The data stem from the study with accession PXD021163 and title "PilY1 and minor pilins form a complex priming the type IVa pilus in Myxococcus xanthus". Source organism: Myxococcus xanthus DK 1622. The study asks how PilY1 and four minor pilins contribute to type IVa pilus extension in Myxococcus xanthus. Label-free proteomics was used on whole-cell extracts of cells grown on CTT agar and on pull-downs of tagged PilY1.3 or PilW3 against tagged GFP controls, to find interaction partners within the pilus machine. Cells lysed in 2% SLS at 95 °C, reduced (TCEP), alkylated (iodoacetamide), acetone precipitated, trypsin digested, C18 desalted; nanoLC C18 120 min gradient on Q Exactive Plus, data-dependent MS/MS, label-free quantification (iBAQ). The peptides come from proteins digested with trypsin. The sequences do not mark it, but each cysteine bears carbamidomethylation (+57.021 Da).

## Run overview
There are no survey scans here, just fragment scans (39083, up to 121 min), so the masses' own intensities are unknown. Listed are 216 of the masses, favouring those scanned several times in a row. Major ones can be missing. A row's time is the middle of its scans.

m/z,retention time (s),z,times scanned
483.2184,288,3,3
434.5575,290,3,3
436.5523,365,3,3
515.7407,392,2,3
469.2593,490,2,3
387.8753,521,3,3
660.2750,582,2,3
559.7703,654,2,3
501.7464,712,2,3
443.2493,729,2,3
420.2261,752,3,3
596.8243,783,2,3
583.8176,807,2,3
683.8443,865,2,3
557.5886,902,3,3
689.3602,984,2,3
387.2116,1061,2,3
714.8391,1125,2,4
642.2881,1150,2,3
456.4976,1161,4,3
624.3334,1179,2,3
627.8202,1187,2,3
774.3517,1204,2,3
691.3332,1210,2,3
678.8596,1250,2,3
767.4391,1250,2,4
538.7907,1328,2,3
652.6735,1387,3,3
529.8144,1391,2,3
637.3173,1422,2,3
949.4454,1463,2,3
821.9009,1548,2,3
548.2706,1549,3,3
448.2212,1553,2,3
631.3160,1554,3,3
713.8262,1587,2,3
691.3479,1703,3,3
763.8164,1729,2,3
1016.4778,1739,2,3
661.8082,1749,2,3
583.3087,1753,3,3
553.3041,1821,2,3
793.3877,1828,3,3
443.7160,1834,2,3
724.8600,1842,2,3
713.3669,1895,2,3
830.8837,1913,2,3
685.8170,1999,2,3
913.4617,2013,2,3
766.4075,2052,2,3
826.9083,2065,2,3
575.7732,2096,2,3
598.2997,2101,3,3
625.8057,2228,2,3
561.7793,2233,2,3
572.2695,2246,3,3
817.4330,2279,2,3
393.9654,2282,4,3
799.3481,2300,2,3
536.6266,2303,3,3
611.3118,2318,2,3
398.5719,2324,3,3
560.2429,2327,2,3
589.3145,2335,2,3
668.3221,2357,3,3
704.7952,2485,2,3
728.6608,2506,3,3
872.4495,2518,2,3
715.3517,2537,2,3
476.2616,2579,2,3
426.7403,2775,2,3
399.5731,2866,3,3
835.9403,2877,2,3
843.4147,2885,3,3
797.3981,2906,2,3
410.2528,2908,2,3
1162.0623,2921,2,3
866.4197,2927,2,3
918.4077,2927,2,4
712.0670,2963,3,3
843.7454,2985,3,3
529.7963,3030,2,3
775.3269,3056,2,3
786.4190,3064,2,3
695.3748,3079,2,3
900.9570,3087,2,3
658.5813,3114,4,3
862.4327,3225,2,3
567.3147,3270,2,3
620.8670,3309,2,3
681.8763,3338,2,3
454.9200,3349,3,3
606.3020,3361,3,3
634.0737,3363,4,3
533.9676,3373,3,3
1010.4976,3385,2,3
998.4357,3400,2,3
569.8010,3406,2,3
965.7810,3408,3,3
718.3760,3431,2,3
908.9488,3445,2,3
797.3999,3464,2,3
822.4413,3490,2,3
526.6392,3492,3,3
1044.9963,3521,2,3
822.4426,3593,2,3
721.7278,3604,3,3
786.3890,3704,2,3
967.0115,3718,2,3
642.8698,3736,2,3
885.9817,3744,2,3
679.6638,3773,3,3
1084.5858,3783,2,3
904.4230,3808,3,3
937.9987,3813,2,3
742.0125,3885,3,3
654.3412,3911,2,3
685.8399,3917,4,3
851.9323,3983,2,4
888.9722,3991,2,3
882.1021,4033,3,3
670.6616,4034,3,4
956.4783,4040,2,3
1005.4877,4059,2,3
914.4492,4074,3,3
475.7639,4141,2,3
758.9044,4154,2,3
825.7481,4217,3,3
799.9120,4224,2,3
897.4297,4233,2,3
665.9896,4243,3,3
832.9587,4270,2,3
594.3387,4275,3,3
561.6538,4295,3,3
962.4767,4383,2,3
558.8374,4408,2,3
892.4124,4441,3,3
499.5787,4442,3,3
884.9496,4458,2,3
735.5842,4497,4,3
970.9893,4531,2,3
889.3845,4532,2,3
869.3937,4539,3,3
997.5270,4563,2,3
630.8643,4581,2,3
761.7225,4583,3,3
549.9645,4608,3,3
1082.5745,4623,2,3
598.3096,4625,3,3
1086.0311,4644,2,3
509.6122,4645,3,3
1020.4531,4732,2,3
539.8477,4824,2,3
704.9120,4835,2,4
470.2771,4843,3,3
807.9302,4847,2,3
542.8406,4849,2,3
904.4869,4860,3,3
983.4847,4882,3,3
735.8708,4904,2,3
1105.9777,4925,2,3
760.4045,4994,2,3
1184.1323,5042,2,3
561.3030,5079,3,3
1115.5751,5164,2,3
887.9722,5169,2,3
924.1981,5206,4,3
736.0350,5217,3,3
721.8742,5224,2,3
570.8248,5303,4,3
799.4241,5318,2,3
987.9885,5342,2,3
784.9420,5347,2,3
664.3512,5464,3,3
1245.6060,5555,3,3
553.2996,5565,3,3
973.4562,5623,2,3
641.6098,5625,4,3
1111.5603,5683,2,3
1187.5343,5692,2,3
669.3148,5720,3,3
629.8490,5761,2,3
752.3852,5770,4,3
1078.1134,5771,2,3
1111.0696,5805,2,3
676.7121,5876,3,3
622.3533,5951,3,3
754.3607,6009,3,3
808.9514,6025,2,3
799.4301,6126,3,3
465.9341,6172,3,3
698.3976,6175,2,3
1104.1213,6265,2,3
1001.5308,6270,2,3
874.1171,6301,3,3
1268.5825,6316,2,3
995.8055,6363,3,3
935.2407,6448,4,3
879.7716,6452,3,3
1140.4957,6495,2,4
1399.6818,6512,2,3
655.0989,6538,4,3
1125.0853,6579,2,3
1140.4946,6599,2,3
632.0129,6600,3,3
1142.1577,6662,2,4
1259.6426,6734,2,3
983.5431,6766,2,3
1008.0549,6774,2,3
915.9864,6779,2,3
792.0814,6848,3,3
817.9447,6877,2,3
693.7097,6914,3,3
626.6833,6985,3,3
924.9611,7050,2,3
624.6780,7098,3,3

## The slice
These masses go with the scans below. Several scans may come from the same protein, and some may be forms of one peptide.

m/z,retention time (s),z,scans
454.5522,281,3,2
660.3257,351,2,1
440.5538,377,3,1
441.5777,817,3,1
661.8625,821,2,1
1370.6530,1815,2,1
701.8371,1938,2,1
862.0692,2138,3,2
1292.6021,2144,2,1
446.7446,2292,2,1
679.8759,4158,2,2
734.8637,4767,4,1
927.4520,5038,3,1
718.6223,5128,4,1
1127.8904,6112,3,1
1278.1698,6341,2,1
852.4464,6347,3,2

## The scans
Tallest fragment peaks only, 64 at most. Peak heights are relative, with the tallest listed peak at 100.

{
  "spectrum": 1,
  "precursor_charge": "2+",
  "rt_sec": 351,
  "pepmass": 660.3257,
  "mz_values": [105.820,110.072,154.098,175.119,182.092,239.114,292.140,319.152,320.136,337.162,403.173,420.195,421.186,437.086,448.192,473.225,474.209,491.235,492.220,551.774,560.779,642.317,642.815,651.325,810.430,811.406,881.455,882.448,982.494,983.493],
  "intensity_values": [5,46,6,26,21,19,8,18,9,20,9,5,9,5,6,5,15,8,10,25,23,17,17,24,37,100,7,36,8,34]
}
Fragment assignments: 175.12 -> y1+; 811.41 -> y8+; 882.45 -> y9+; 983.49 -> y10+; 560.78 -> y11++; 337.16 -> b3+; 551.77 -> y11-H2O++; 182.09 -> b2-H2O+; 319.15 -> b3-H2O+; 320.14 -> b3-NH3+; 420.20 -> b4-H2O+; 421.19 -> b4-NH3+; 491.24 -> b5-H2O+; 492.22 -> b5-NH3+; 651.33 -> precursor-H2O++; 239.11 -> HT internal; 110.07 -> imm(H)
Best match: QAHTAPAAGQPN[Deamidated]R
Match confidence: good, 85%
Other possibilities: another sequence or form (speculative, 15%)

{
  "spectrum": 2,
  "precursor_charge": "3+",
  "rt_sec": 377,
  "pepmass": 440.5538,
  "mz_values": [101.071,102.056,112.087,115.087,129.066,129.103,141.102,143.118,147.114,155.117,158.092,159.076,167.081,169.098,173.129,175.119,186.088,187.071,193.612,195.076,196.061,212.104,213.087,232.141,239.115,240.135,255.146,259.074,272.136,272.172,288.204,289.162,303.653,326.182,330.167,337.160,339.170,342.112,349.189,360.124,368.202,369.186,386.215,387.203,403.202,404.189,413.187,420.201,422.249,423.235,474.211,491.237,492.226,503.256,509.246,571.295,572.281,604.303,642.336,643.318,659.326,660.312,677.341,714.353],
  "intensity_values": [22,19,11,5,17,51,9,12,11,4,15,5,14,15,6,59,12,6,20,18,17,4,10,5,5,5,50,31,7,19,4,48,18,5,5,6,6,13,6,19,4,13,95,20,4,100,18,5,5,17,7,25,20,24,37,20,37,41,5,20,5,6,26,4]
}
Fragment assignments: 175.12 -> y1+; 289.16 -> y2+; 386.22 -> y3+; 193.61 -> y3++; 572.28 -> y5+; 643.32 -> y6+; 714.35 -> y7+; 337.16 -> b3+; 509.25 -> b5+; 303.65 -> b6++; 677.34 -> b7+; 339.17 -> b7++; 403.20 -> b9++; 158.09 -> y1-NH3+; 272.14 -> y2-NH3+; 368.20 -> y3-H2O+; 369.19 -> y3-NH3+; 420.20 -> b4-H2O+; 491.24 -> b5-H2O+; 492.23 -> b5-NH3+; 659.33 -> b7-H2O+; 660.31 -> b7-NH3+; 330.17 -> b7-H2O++; 101.07 -> a1+; 129.07 -> AG internal; 141.10 -> AP-CO internal; 159.08 -> GQ[Deamidated]-CO internal; 169.10 -> AP internal; 187.07 -> GQ[Deamidated] internal; 212.10 -> PN internal; 239.12 -> HT internal; 240.14 -> APA internal; 112.09 -> imm(R-NH3)
Best match: QAHTAPAAGQ[Deamidated]PNR
Match confidence: firm, 98%

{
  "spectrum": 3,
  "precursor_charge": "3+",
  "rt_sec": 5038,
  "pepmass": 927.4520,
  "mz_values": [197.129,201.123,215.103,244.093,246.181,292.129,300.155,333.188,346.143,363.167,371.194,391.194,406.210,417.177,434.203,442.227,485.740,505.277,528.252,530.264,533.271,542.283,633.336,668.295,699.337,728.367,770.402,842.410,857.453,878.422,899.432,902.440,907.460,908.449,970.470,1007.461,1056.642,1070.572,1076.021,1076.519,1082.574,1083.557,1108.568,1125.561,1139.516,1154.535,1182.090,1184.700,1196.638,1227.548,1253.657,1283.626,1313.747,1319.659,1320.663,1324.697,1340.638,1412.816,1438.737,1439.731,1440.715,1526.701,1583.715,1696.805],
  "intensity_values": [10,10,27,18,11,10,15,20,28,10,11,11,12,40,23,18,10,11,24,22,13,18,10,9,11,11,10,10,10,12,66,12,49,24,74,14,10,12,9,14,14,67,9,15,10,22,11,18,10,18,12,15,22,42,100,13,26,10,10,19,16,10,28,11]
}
Fragment assignments: 391.19 -> y3+; 528.25 -> y4+; 728.37 -> y6+; 842.41 -> y7+; 899.43 -> y8+; 970.47 -> y9+; 485.74 -> y9++; 1083.56 -> y10+; 542.28 -> y10++; 1196.64 -> y11+; 1253.66 -> y12+; 1439.73 -> y14+; 1076.02 -> y20++; 1125.56 -> y21++; 1182.09 -> y22++; 215.10 -> b2+; 346.14 -> b3+; 417.18 -> b4+; 530.26 -> b5+; 1227.55 -> b11+; 1340.64 -> b12+; 699.34 -> b13++; 1526.70 -> b14+; 1583.72 -> b15+; 1696.81 -> b16+; 533.27 -> y10-H2O++; 201.12 -> VT internal; 244.09 -> GEG internal; 300.16 -> LGE internal; 371.19 -> ALGE internal; 1076.52 -> y20++ M+1
Best match: DVMALVTEHCALGEGILAGNSIHTDR selected as M+1
Match confidence: firm, 99%

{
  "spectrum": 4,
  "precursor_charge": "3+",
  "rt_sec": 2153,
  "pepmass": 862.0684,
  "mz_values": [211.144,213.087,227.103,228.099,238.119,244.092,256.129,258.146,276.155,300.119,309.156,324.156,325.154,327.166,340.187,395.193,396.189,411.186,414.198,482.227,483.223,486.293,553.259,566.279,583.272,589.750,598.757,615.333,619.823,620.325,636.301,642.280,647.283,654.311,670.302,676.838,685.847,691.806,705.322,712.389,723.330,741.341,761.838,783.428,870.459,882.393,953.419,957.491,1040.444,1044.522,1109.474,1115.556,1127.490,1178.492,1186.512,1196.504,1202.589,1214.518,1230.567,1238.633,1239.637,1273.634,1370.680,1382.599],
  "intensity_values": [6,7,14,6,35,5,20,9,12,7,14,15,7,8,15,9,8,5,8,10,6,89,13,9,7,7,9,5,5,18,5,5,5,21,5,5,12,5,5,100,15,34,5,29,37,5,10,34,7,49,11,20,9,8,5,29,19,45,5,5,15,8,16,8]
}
Fragment assignments: 276.16 -> y2+; 486.29 -> y4+; 615.33 -> y5+; 712.39 -> y6+; 783.43 -> y7+; 870.46 -> y8+; 957.49 -> y9+; 1044.52 -> y10+; 1115.56 -> y11+; 1202.59 -> y12+; 1273.63 -> y13+; 1370.68 -> y14+; 685.85 -> y14++; 395.19 -> b4+; 482.23 -> b5+; 553.26 -> b6+; 654.31 -> b7+; 741.34 -> b8+; 953.42 -> b10+; 1040.44 -> b11+; 1127.49 -> b12+; 1214.52 -> b13+; 1382.60 -> b15+; 258.15 -> y2-H2O+; 676.84 -> y14-H2O++; 636.30 -> b7-H2O+; 723.33 -> b8-H2O+; 1109.47 -> b12-H2O+; 1196.50 -> b13-H2O+; 211.14 -> PL internal; 213.09 -> PD internal; 227.10 -> PE internal; 238.12 -> SPA-H2O internal; 256.13 -> SPA internal; 300.12 -> SPD internal; 324.16 -> PPE internal; 327.17 -> PASA internal; 340.19 -> EPL internal; 411.19 -> PPES internal; 414.20 -> PASAS internal; 566.28 -> PEPLE internal; 583.27 -> PPESAT internal
Best match: APPESATSPDSSSPASASSSAPEPLEK
Match confidence: firm, 98%

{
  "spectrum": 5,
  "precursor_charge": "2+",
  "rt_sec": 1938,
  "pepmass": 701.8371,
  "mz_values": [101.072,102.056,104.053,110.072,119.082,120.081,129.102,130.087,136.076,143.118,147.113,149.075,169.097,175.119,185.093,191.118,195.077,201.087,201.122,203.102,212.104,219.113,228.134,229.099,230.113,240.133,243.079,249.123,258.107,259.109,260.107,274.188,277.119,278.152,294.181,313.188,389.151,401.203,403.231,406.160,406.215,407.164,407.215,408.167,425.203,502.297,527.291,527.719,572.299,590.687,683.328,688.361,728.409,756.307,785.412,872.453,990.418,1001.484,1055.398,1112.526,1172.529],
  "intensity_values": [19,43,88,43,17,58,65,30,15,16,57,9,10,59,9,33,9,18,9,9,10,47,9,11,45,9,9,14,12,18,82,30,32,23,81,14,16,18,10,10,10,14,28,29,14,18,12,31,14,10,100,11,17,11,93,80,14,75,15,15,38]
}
Fragment assignments: 175.12 -> y1+; 274.19 -> y2+; 403.23 -> y3+; 502.30 -> y4+; 688.36 -> y6+; 785.41 -> y7+; 872.45 -> y8+; 1001.48 -> y9+; 1112.53 -> y10-NH3+; 389.15 -> MQE internal; 101.07 -> imm(Q); 102.06 -> imm(E); 104.05 -> imm(M)
Best match: AAMQESPADVEVR
Match confidence: firm, 99%

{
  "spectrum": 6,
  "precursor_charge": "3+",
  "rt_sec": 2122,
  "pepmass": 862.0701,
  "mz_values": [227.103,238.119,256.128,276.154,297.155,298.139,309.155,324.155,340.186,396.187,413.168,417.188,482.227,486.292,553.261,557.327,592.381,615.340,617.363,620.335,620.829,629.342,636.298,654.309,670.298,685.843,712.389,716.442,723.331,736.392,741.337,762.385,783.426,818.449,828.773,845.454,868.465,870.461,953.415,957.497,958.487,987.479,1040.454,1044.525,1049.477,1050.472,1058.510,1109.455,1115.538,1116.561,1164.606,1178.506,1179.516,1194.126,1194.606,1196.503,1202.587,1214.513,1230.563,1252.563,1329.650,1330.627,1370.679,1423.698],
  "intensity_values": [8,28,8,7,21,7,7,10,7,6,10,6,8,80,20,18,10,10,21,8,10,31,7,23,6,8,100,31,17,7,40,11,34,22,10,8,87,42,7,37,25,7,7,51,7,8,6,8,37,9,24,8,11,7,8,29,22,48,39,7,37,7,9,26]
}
The same precursor as scan 4. The peaks in common include scan 4's y6+, y7+, y8+, y9+, y10+, y12+, y14+ and y14++.
Fragment assignments: 276.15 -> y2+; 486.29 -> y4+; 615.34 -> y5+; 712.39 -> y6+; 783.43 -> y7+; 870.46 -> y8+; 957.50 -> y9+; 1044.53 -> y10+; 1202.59 -> y12+; 1370.68 -> y14+; 685.84 -> y14++; 482.23 -> b5+; 553.26 -> b6+; 654.31 -> b7+; 741.34 -> b8+; 953.42 -> b10+; 1040.45 -> b11+; 1214.51 -> b13+; 636.30 -> b7-H2O+; 723.33 -> b8-H2O+; 1196.50 -> b13-H2O+; 227.10 -> PE internal; 238.12 -> SPA-H2O internal; 256.13 -> SPA internal; 298.14 -> APE internal; 324.16 -> PPE internal; 340.19 -> EPL internal
Best match: APPESATSPDSSSPASASSSAPEPLEK
Match confidence: firm, 99%

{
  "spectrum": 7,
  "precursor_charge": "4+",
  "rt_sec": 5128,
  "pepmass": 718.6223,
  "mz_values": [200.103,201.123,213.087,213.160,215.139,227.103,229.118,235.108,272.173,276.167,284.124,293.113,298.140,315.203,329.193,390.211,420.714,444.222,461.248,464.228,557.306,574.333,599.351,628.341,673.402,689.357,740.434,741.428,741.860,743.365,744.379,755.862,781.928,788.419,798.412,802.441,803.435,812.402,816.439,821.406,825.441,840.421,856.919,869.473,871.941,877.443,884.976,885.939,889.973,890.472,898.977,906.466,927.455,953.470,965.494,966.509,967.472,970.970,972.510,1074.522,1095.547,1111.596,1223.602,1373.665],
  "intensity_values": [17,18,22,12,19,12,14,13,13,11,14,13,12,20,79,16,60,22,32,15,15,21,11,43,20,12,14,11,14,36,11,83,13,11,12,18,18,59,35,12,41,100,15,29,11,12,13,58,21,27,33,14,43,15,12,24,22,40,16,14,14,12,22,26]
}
Fragment assignments: none
Best match: unassigned
Seems to contain ions of: AQSSDEIVVGAEYEVLANTR, charge 3, m/z 717.69; its peaks: 200.10 -> b2+; 276.17 -> y2+; 390.21 -> y3+; 461.25 -> y4+; 574.33 -> y5+; 673.40 -> y6+; 802.44 -> y7+

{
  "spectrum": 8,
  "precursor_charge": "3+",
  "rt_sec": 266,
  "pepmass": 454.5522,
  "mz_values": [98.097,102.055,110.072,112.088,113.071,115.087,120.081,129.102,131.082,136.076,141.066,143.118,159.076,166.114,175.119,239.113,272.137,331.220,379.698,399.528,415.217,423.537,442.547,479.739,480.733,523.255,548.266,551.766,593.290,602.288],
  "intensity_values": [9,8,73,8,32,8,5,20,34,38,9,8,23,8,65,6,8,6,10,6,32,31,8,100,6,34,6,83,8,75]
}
Fragment assignments: 175.12 -> y1+; 379.70 -> y7++; 415.22 -> y8++; 479.74 -> y9++; 523.26 -> y10++; 551.77 -> y11++; 602.29 -> y12++; 159.08 -> b2+; 272.14 -> y2-H2O+; 593.29 -> y12-H2O++; 141.07 -> b2-H2O+; 131.08 -> a2+; 102.06 -> imm(E); 112.09 -> imm(R-NH3)
Best match: GTTGSEAGARPSDR
Match confidence: firm, 99%

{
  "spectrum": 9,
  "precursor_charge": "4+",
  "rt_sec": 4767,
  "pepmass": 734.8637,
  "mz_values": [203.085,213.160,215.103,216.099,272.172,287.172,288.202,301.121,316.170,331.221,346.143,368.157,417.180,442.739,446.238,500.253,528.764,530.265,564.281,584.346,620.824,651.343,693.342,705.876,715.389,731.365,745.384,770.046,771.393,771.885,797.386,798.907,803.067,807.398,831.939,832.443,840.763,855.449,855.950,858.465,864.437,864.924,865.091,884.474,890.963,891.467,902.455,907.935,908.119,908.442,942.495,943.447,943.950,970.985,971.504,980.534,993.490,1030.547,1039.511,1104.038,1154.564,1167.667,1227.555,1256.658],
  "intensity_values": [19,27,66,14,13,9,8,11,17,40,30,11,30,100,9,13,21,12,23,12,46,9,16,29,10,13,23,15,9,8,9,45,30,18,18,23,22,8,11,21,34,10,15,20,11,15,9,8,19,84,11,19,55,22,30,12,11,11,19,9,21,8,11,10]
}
Fragment assignments: 331.22 -> y2+; 884.47 -> y7+; 442.74 -> y7++; 500.25 -> y8++; 528.76 -> y9++; 564.28 -> y10++; 620.82 -> y11++; 705.88 -> y13++; 798.91 -> y15++; 855.45 -> y16++; 890.96 -> y17++; 970.99 -> y18++; 1039.51 -> y19++; 693.34 -> y19+++; 1104.04 -> y20++; 1154.56 -> y21++; 770.05 -> y21+++; 803.07 -> y22+++; 840.76 -> y23+++; 864.44 -> y24+++; 908.12 -> y25+++; 215.10 -> b2+; 346.14 -> b3+; 417.18 -> b4+; 530.27 -> b5+; 1227.56 -> b11+; 797.39 -> b23+++; 203.09 -> MA internal; 213.16 -> LV internal; 316.17 -> MAL internal; 368.16 -> TEH internal; 855.95 -> y16++ M+1; 891.47 -> y17++ M+1
Best match: DVMALVTEHCALGEGILAGN[Deamidated]SIHTDRR
Match confidence: firm, 98%

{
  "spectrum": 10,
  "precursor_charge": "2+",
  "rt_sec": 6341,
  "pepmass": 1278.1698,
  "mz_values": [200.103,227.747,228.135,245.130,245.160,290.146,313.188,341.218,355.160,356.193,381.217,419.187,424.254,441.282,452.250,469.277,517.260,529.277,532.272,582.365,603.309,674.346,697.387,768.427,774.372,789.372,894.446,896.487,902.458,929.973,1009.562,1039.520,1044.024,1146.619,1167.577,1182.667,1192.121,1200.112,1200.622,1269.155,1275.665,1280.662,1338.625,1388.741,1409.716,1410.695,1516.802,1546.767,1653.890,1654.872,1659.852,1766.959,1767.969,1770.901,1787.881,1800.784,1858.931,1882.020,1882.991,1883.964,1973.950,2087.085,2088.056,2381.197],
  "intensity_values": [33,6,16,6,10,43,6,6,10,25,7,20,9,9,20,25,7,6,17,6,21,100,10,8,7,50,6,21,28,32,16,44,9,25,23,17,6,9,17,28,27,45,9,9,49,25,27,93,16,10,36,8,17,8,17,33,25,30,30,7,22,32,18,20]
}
Fragment assignments: 290.15 -> y2+; 419.19 -> y3+; 532.27 -> y4+; 603.31 -> y5+; 674.35 -> y6+; 789.37 -> y7+; 902.46 -> y8+; 1039.52 -> y9+; 1167.58 -> y10+; 1280.66 -> y11+; 1409.72 -> y12+; 1546.77 -> y13+; 1659.85 -> y14+; 1787.88 -> y15+; 894.45 -> y15++; 1858.93 -> y16+; 929.97 -> y16++; 1973.95 -> y17+; 2087.09 -> y18+; 1044.02 -> y18++; 1200.11 -> y21++; 228.14 -> b3+; 356.19 -> b4+; 469.28 -> b5+; 582.37 -> b6+; 697.39 -> b7+; 768.43 -> b8+; 896.49 -> b9+; 1009.56 -> b10+; 1146.62 -> b11+; 1275.67 -> b12+; 1388.74 -> b13+; 1516.80 -> b14+; 1653.89 -> b15+; 1766.96 -> b16+; 2381.20 -> b22+; 1770.90 -> y15-NH3+; 452.25 -> b5-NH3+; 441.28 -> a5+; 1269.16 -> precursor-H2O++; 200.10 -> AQ internal; 313.19 -> AQI internal; 1200.62 -> y21++ M+1; 1767.97 -> b16+ M+1
Best match: GVAQILDAQIHELQHIDAAIEDR
Match confidence: firm, 99%

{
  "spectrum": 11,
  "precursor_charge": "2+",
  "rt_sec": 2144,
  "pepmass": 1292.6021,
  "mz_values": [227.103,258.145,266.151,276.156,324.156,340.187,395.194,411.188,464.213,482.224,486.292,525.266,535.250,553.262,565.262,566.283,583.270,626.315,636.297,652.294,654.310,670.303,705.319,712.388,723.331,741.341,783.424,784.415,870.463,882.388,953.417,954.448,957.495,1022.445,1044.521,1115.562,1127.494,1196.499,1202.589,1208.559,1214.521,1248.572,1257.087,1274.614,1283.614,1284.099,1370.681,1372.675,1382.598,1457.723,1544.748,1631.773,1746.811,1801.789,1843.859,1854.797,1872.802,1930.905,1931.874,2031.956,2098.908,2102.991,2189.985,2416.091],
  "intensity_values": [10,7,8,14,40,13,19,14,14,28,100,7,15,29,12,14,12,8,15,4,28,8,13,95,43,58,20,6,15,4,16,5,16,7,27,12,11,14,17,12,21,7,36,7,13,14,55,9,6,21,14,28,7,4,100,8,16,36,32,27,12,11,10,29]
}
Same neutral mass as scan 6, at another charge and at about the same time. Shared peaks include scan 6's y4+, y6+, y7+, y8+, y9+, y10+, y12+ and y14+.
Fragment assignments: 276.16 -> y2+; 486.29 -> y4+; 712.39 -> y6+; 783.42 -> y7+; 870.46 -> y8+; 957.50 -> y9+; 1044.52 -> y10+; 1115.56 -> y11+; 1202.59 -> y12+; 1370.68 -> y14+; 1457.72 -> y15+; 1544.75 -> y16+; 1631.77 -> y17+; 1746.81 -> y18+; 1843.86 -> y19+; 1930.91 -> y20+; 2031.96 -> y21+; 2102.99 -> y22+; 2189.99 -> y23+; 2416.09 -> y25+; 1208.56 -> y25++; 1257.09 -> y26++; 266.15 -> b3+; 395.19 -> b4+; 482.22 -> b5+; 553.26 -> b6+; 654.31 -> b7+; 741.34 -> b8+; 953.42 -> b10+; 1127.49 -> b12+; 1214.52 -> b13+; 1382.60 -> b15+; 1801.79 -> b20+; 1872.80 -> b21+; 2098.91 -> b23+; 258.15 -> y2-H2O+; 1248.57 -> y26-NH3++; 464.21 -> b5-H2O+; 535.25 -> b6-H2O+; 636.30 -> b7-H2O+; 723.33 -> b8-H2O+; 1022.45 -> b11-H2O+; 1196.50 -> b13-H2O+; 1854.80 -> b21-H2O+; 525.27 -> a6+; 626.32 -> a7+; 1283.61 -> precursor-H2O++; 1284.10 -> precursor-NH3++; 227.10 -> PE internal; 324.16 -> PPE internal; 340.19 -> EPL internal; 411.19 -> PPES internal; 566.28 -> PEPLE internal; 583.27 -> PPESAT internal
Best match: APPESATSPDSSSPASASSSAPEPLEK
Match confidence: firm, 99%

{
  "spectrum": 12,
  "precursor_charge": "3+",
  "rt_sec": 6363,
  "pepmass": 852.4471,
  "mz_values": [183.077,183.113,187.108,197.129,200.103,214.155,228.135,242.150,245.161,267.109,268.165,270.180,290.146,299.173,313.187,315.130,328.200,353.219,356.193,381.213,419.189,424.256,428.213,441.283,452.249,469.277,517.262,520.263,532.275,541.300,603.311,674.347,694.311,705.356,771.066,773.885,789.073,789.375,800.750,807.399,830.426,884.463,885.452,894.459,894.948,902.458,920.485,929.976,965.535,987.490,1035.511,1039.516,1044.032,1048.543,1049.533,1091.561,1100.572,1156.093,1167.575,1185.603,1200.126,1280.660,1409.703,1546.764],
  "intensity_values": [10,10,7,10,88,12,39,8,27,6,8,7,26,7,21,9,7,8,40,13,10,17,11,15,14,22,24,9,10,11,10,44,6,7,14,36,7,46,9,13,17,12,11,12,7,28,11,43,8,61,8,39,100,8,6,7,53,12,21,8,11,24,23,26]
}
The same neutral mass as scan 10, at another charge and at about the same time. Shared peaks include scan 10's y10+, y11+, y12+, y13+, y15++, y16++, y18++ and y21++.
Fragment assignments: 290.15 -> y2+; 419.19 -> y3+; 532.28 -> y4+; 603.31 -> y5+; 674.35 -> y6+; 789.38 -> y7+; 902.46 -> y8+; 1039.52 -> y9+; 520.26 -> y9++; 1167.58 -> y10+; 1280.66 -> y11+; 1409.70 -> y12+; 705.36 -> y12++; 1546.76 -> y13+; 773.89 -> y13++; 830.43 -> y14++; 894.46 -> y15++; 929.98 -> y16++; 987.49 -> y17++; 1044.03 -> y18++; 1100.57 -> y19++; 1200.13 -> y21++; 228.14 -> b3+; 356.19 -> b4+; 469.28 -> b5+; 885.45 -> y15-H2O++; 1035.51 -> y18-NH3++; 1091.56 -> y19-H2O++; 1156.09 -> y20-NH3++; 452.25 -> b5-NH3+; 328.20 -> a4+; 441.28 -> a5+; 200.10 -> AQ internal; 214.16 -> QI-CO internal; 242.15 -> QI internal; 267.11 -> HE internal; 299.17 -> VAQ internal; 313.19 -> AQI internal; 315.13 -> DAQ internal; 428.21 -> LDAQ internal
Best match: GVAQILDAQIHELQHIDAAIEDR
Match confidence: firm, 99%

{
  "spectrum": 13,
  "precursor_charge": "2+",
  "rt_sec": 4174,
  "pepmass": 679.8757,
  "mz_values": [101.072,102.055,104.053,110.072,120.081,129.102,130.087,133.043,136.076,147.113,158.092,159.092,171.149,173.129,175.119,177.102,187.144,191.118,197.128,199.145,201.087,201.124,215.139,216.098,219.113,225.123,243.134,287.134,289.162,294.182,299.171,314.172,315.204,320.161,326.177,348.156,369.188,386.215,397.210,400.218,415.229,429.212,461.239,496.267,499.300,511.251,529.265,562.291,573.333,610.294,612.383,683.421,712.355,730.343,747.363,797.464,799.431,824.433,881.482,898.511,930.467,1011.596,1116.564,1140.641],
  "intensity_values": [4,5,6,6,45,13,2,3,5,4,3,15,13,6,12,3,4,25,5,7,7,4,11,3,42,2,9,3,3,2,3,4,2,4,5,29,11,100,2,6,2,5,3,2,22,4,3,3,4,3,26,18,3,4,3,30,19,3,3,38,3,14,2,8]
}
Fragment assignments: 175.12 -> y1+; 289.16 -> y3+; 386.22 -> y4+; 499.30 -> y5+; 612.38 -> y6+; 683.42 -> y7+; 797.46 -> y8+; 898.51 -> y9+; 1011.60 -> y10+; 1140.64 -> y11+; 219.11 -> b2+; 348.16 -> b3+; 461.24 -> b4+; 562.29 -> b5+; 747.36 -> b7+; 158.09 -> y1-NH3+; 369.19 -> y4-NH3+; 881.48 -> y9-NH3+; 730.34 -> b7-NH3+; 191.12 -> a2+; 320.16 -> a3+; 187.14 -> LT-CO internal; 197.13 -> LT-H2O internal; 201.09 -> AE internal; 215.14 -> LT internal; 216.10 -> TN internal; 225.12 -> EL-H2O internal; 243.13 -> EL internal; 287.13 -> TNA internal; 299.17 -> NAL internal; 314.17 -> AEL internal; 400.22 -> LTNA internal; 102.06 -> imm(E); 120.08 -> imm(F)
Best match: FAELTNALIPGGR
Match confidence: firm, 99%

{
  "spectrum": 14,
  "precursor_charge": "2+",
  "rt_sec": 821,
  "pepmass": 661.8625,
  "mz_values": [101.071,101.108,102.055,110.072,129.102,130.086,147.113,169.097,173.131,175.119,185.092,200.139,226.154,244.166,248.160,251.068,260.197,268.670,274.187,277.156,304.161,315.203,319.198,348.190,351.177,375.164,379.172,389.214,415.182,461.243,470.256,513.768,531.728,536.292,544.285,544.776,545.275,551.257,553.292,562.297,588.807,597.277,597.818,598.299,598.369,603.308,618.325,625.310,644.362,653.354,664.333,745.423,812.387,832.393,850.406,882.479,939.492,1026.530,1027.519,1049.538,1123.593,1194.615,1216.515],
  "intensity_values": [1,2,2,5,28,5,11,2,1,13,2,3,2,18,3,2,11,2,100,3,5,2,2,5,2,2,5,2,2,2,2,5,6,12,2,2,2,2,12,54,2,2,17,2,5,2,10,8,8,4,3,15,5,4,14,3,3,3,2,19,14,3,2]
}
Fragment assignments: 175.12 -> y1+; 274.19 -> y2+; 389.21 -> y3+; 644.36 -> y6+; 745.42 -> y7+; 882.48 -> y8+; 939.49 -> y9+; 470.26 -> y9++; 1026.53 -> y10+; 513.77 -> y10++; 1123.59 -> y11+; 562.30 -> y11++; 1194.62 -> y12+; 597.82 -> y12++; 200.14 -> b2+; 1049.54 -> b11+; 461.24 -> y9-H2O++; 553.29 -> y11-H2O++; 588.81 -> y12-H2O++; 101.11 -> a1+; 653.35 -> precursor-NH3++; 169.10 -> AP internal; 185.09 -> PS internal; 379.17 -> PSGH internal; 551.26 -> PSGHTA internal; 110.07 -> imm(H)
Best match: KAPSGHTALADVR
Match confidence: firm, 99%

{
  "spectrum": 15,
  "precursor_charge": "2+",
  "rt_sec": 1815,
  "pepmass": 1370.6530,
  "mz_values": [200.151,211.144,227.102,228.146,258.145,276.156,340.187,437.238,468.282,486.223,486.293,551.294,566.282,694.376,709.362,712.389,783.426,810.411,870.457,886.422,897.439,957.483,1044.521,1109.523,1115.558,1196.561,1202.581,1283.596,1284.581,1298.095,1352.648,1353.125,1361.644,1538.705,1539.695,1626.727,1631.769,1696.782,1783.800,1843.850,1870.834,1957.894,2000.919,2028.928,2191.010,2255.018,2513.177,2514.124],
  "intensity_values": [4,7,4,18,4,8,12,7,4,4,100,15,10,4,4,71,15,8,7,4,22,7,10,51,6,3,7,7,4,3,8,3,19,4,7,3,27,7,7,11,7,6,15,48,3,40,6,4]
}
Relative to scan 11, this peptide measures about 156.10 Da heavier. Shared peaks include scan 11's y7+, y8+, y9+, y10+, y11+, y12+, y17+ and y19+. Shifted by that mass: that scan's b4+ to 551.29 (b5+ here), b6+ to 709.36 (b7+ here), b7+ to 810.41 (b8+ here), b8+ to 897.44 (b9+ here), b10+ to 1109.52 (b11+ here).
Fragment assignments: 276.16 -> y2+; 486.29 -> y4+; 712.39 -> y6+; 783.43 -> y7+; 870.46 -> y8+; 957.48 -> y9+; 1044.52 -> y10+; 1115.56 -> y11+; 1202.58 -> y12+; 1631.77 -> y17+; 1843.85 -> y19+; 2513.18 -> y26+; 228.15 -> b2+; 551.29 -> b5+; 709.36 -> b7+; 810.41 -> b8+; 897.44 -> b9+; 1109.52 -> b11+; 1196.56 -> b12+; 1283.60 -> b13+; 1538.71 -> b16+; 1696.78 -> b18+; 1783.80 -> b19+; 1870.83 -> b20+; 1957.89 -> b21+; 2028.93 -> b22+; 2255.02 -> b24+; 258.15 -> y2-H2O+; 468.28 -> y4-H2O+; 694.38 -> y6-H2O+; 1352.65 -> y14-H2O+; 200.15 -> a2+; 2000.92 -> a22+; 1361.64 -> precursor-H2O++; 211.14 -> PL internal; 227.10 -> PE internal; 340.19 -> EPL internal; 437.24 -> PEPL internal; 486.22 -> PESAT internal; 566.28 -> PEPLE internal; 1539.70 -> b16+ M+1
Best match: RAPPESATSPDSSSPASASSSAPEPLEK
Match confidence: firm, 99%

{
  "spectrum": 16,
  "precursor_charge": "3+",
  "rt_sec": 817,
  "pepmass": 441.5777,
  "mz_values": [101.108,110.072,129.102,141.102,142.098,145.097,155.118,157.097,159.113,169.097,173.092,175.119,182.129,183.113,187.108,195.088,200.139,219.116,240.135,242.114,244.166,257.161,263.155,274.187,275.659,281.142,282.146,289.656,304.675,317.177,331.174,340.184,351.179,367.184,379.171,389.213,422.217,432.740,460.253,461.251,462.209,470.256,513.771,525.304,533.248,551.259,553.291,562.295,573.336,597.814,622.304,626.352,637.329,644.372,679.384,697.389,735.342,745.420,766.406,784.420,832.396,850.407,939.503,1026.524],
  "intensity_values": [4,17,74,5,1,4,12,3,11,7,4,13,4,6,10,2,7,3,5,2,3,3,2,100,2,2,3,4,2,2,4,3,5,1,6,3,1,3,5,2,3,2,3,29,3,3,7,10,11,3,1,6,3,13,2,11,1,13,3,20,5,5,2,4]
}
The same neutral mass as scan 14, at another charge and at about the same time. Recurring here: that scan's y6+, y7+, y9+, y9++, y10+, y10++, y11++ and y12++.
Fragment assignments: 175.12 -> y1+; 274.19 -> y2+; 389.21 -> y3+; 460.25 -> y4+; 573.34 -> y5+; 644.37 -> y6+; 745.42 -> y7+; 939.50 -> y9+; 470.26 -> y9++; 1026.52 -> y10+; 513.77 -> y10++; 562.30 -> y11++; 597.81 -> y12++; 200.14 -> b2+; 289.66 -> b6++; 340.18 -> b7++; 257.16 -> y2-NH3+; 432.74 -> y8-H2O++; 461.25 -> y9-H2O++; 553.29 -> y11-H2O++; 182.13 -> b2-H2O+; 183.11 -> b2-NH3+; 281.14 -> b6-NH3++; 331.17 -> b7-H2O++; 367.18 -> b8-NH3++; 101.11 -> a1+; 141.10 -> AP-CO internal; 145.10 -> TA-CO internal; 169.10 -> AP internal; 173.09 -> TA internal; 195.09 -> GH internal; 242.11 -> PSG internal; 379.17 -> PSGH internal; 551.26 -> PSGHTA internal; 110.07 -> imm(H)
Best match: KAPSGHTALADVR
Match confidence: firm, 99%

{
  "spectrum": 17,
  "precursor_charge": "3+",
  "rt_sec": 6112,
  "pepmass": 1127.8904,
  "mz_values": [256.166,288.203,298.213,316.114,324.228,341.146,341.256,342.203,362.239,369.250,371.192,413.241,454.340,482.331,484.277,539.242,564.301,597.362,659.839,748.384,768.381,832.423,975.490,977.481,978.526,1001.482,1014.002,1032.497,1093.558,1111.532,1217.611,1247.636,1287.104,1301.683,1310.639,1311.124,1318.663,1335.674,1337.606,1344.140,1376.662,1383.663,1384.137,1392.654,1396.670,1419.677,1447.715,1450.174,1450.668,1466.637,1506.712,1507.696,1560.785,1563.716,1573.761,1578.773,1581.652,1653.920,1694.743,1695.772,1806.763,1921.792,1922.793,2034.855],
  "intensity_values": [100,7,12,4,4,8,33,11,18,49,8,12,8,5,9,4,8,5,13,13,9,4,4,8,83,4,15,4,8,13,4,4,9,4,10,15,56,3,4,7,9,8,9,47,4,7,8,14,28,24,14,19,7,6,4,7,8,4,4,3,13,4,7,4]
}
Fragment assignments: none
Best match: none found

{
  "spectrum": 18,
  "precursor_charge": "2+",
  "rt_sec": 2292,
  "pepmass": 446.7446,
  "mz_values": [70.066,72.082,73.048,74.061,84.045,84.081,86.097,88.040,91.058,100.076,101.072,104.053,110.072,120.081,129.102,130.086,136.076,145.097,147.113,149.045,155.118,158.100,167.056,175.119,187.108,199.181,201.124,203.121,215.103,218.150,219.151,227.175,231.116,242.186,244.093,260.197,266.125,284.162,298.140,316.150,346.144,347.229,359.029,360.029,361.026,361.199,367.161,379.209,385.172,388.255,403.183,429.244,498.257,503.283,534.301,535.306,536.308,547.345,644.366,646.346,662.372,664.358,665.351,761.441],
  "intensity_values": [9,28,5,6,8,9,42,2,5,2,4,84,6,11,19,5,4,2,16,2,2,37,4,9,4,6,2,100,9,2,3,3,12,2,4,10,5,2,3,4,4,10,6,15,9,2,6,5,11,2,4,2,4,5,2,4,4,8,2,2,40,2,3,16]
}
Fragment assignments: 147.11 -> y1+; 260.20 -> y2+; 347.23 -> y3+; 547.35 -> y5+; 662.37 -> y6+; 761.44 -> y7+; 231.12 -> b2+; 346.14 -> b3+; 129.10 -> y1-H2O+; 130.09 -> y1-NH3+; 242.19 -> y2-H2O+; 644.37 -> y6-H2O+; 203.12 -> a2+; 187.11 -> VD-CO internal; 201.12 -> VT internal; 215.10 -> VD internal; 298.14 -> DVT-H2O internal; 316.15 -> DVT internal; 403.18 -> DVTS internal; 72.08 -> imm(V); 74.06 -> imm(T); 84.08 -> imm(K-NH3); 86.10 -> imm(L/I); 88.04 -> imm(D); 104.05 -> imm(M)
Best match: MVDVTSLK
Match confidence: firm, 99%

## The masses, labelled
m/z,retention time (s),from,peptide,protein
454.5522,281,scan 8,GTTGSEAGARPSDR,Uncharacterized protein (Q1D4F5)
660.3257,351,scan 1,QAHTAPAAGQPN[Deamidated]R,Uncharacterized protein (Q1D4F5)
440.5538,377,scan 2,QAHTAPAAGQ[Deamidated]PNR,Uncharacterized protein (Q1D4F5)
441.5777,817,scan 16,KAPSGHTALADVR,orn
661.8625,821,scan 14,KAPSGHTALADVR,orn
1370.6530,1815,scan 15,RAPPESATSPDSSSPASASSSAPEPLEK,Uncharacterized protein (Q1D4F5)
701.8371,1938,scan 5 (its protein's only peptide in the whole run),AAMQESPADVEVR,TPR domain protein (Q1D3G8) (rests on one peptide)
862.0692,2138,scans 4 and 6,APPESATSPDSSSPASASSSAPEPLEK,Uncharacterized protein (Q1D4F5)
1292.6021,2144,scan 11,APPESATSPDSSSPASASSSAPEPLEK,Uncharacterized protein (Q1D4F5)
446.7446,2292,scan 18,MVDVTSLK,orn
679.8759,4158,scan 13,FAELTNALIPGGR,Uncharacterized protein (Q1D4F5)
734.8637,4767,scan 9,DVMALVTEHCALGEGILAGN[Deamidated]SIHTDRR,orn
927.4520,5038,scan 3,DVMALVTEHCALGEGILAGNSIHTDR selected as M+1,orn
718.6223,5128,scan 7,unassigned,-
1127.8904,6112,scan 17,unassigned,-
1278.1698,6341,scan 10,GVAQILDAQIHELQHIDAAIEDR,Uncharacterized protein (Q1D4F5)
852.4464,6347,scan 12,GVAQILDAQIHELQHIDAAIEDR,Uncharacterized protein (Q1D4F5)

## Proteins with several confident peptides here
- Scans 1, 2, 4, 6, 8, 10, 11, 12, 13 and 15: 6 peptides of Uncharacterized protein (MXAN_4293, Q1D4F5). These scans cover residues 24-36, 52-74, 77-89 and 112-153 of its 157 residues.
- Scans 3, 9, 14, 16 and 18: 4 peptides of Oligoribonuclease (orn, Q1CWF9). These scans cover residues 87-113, 130-137 and 152-164 of its 183 residues.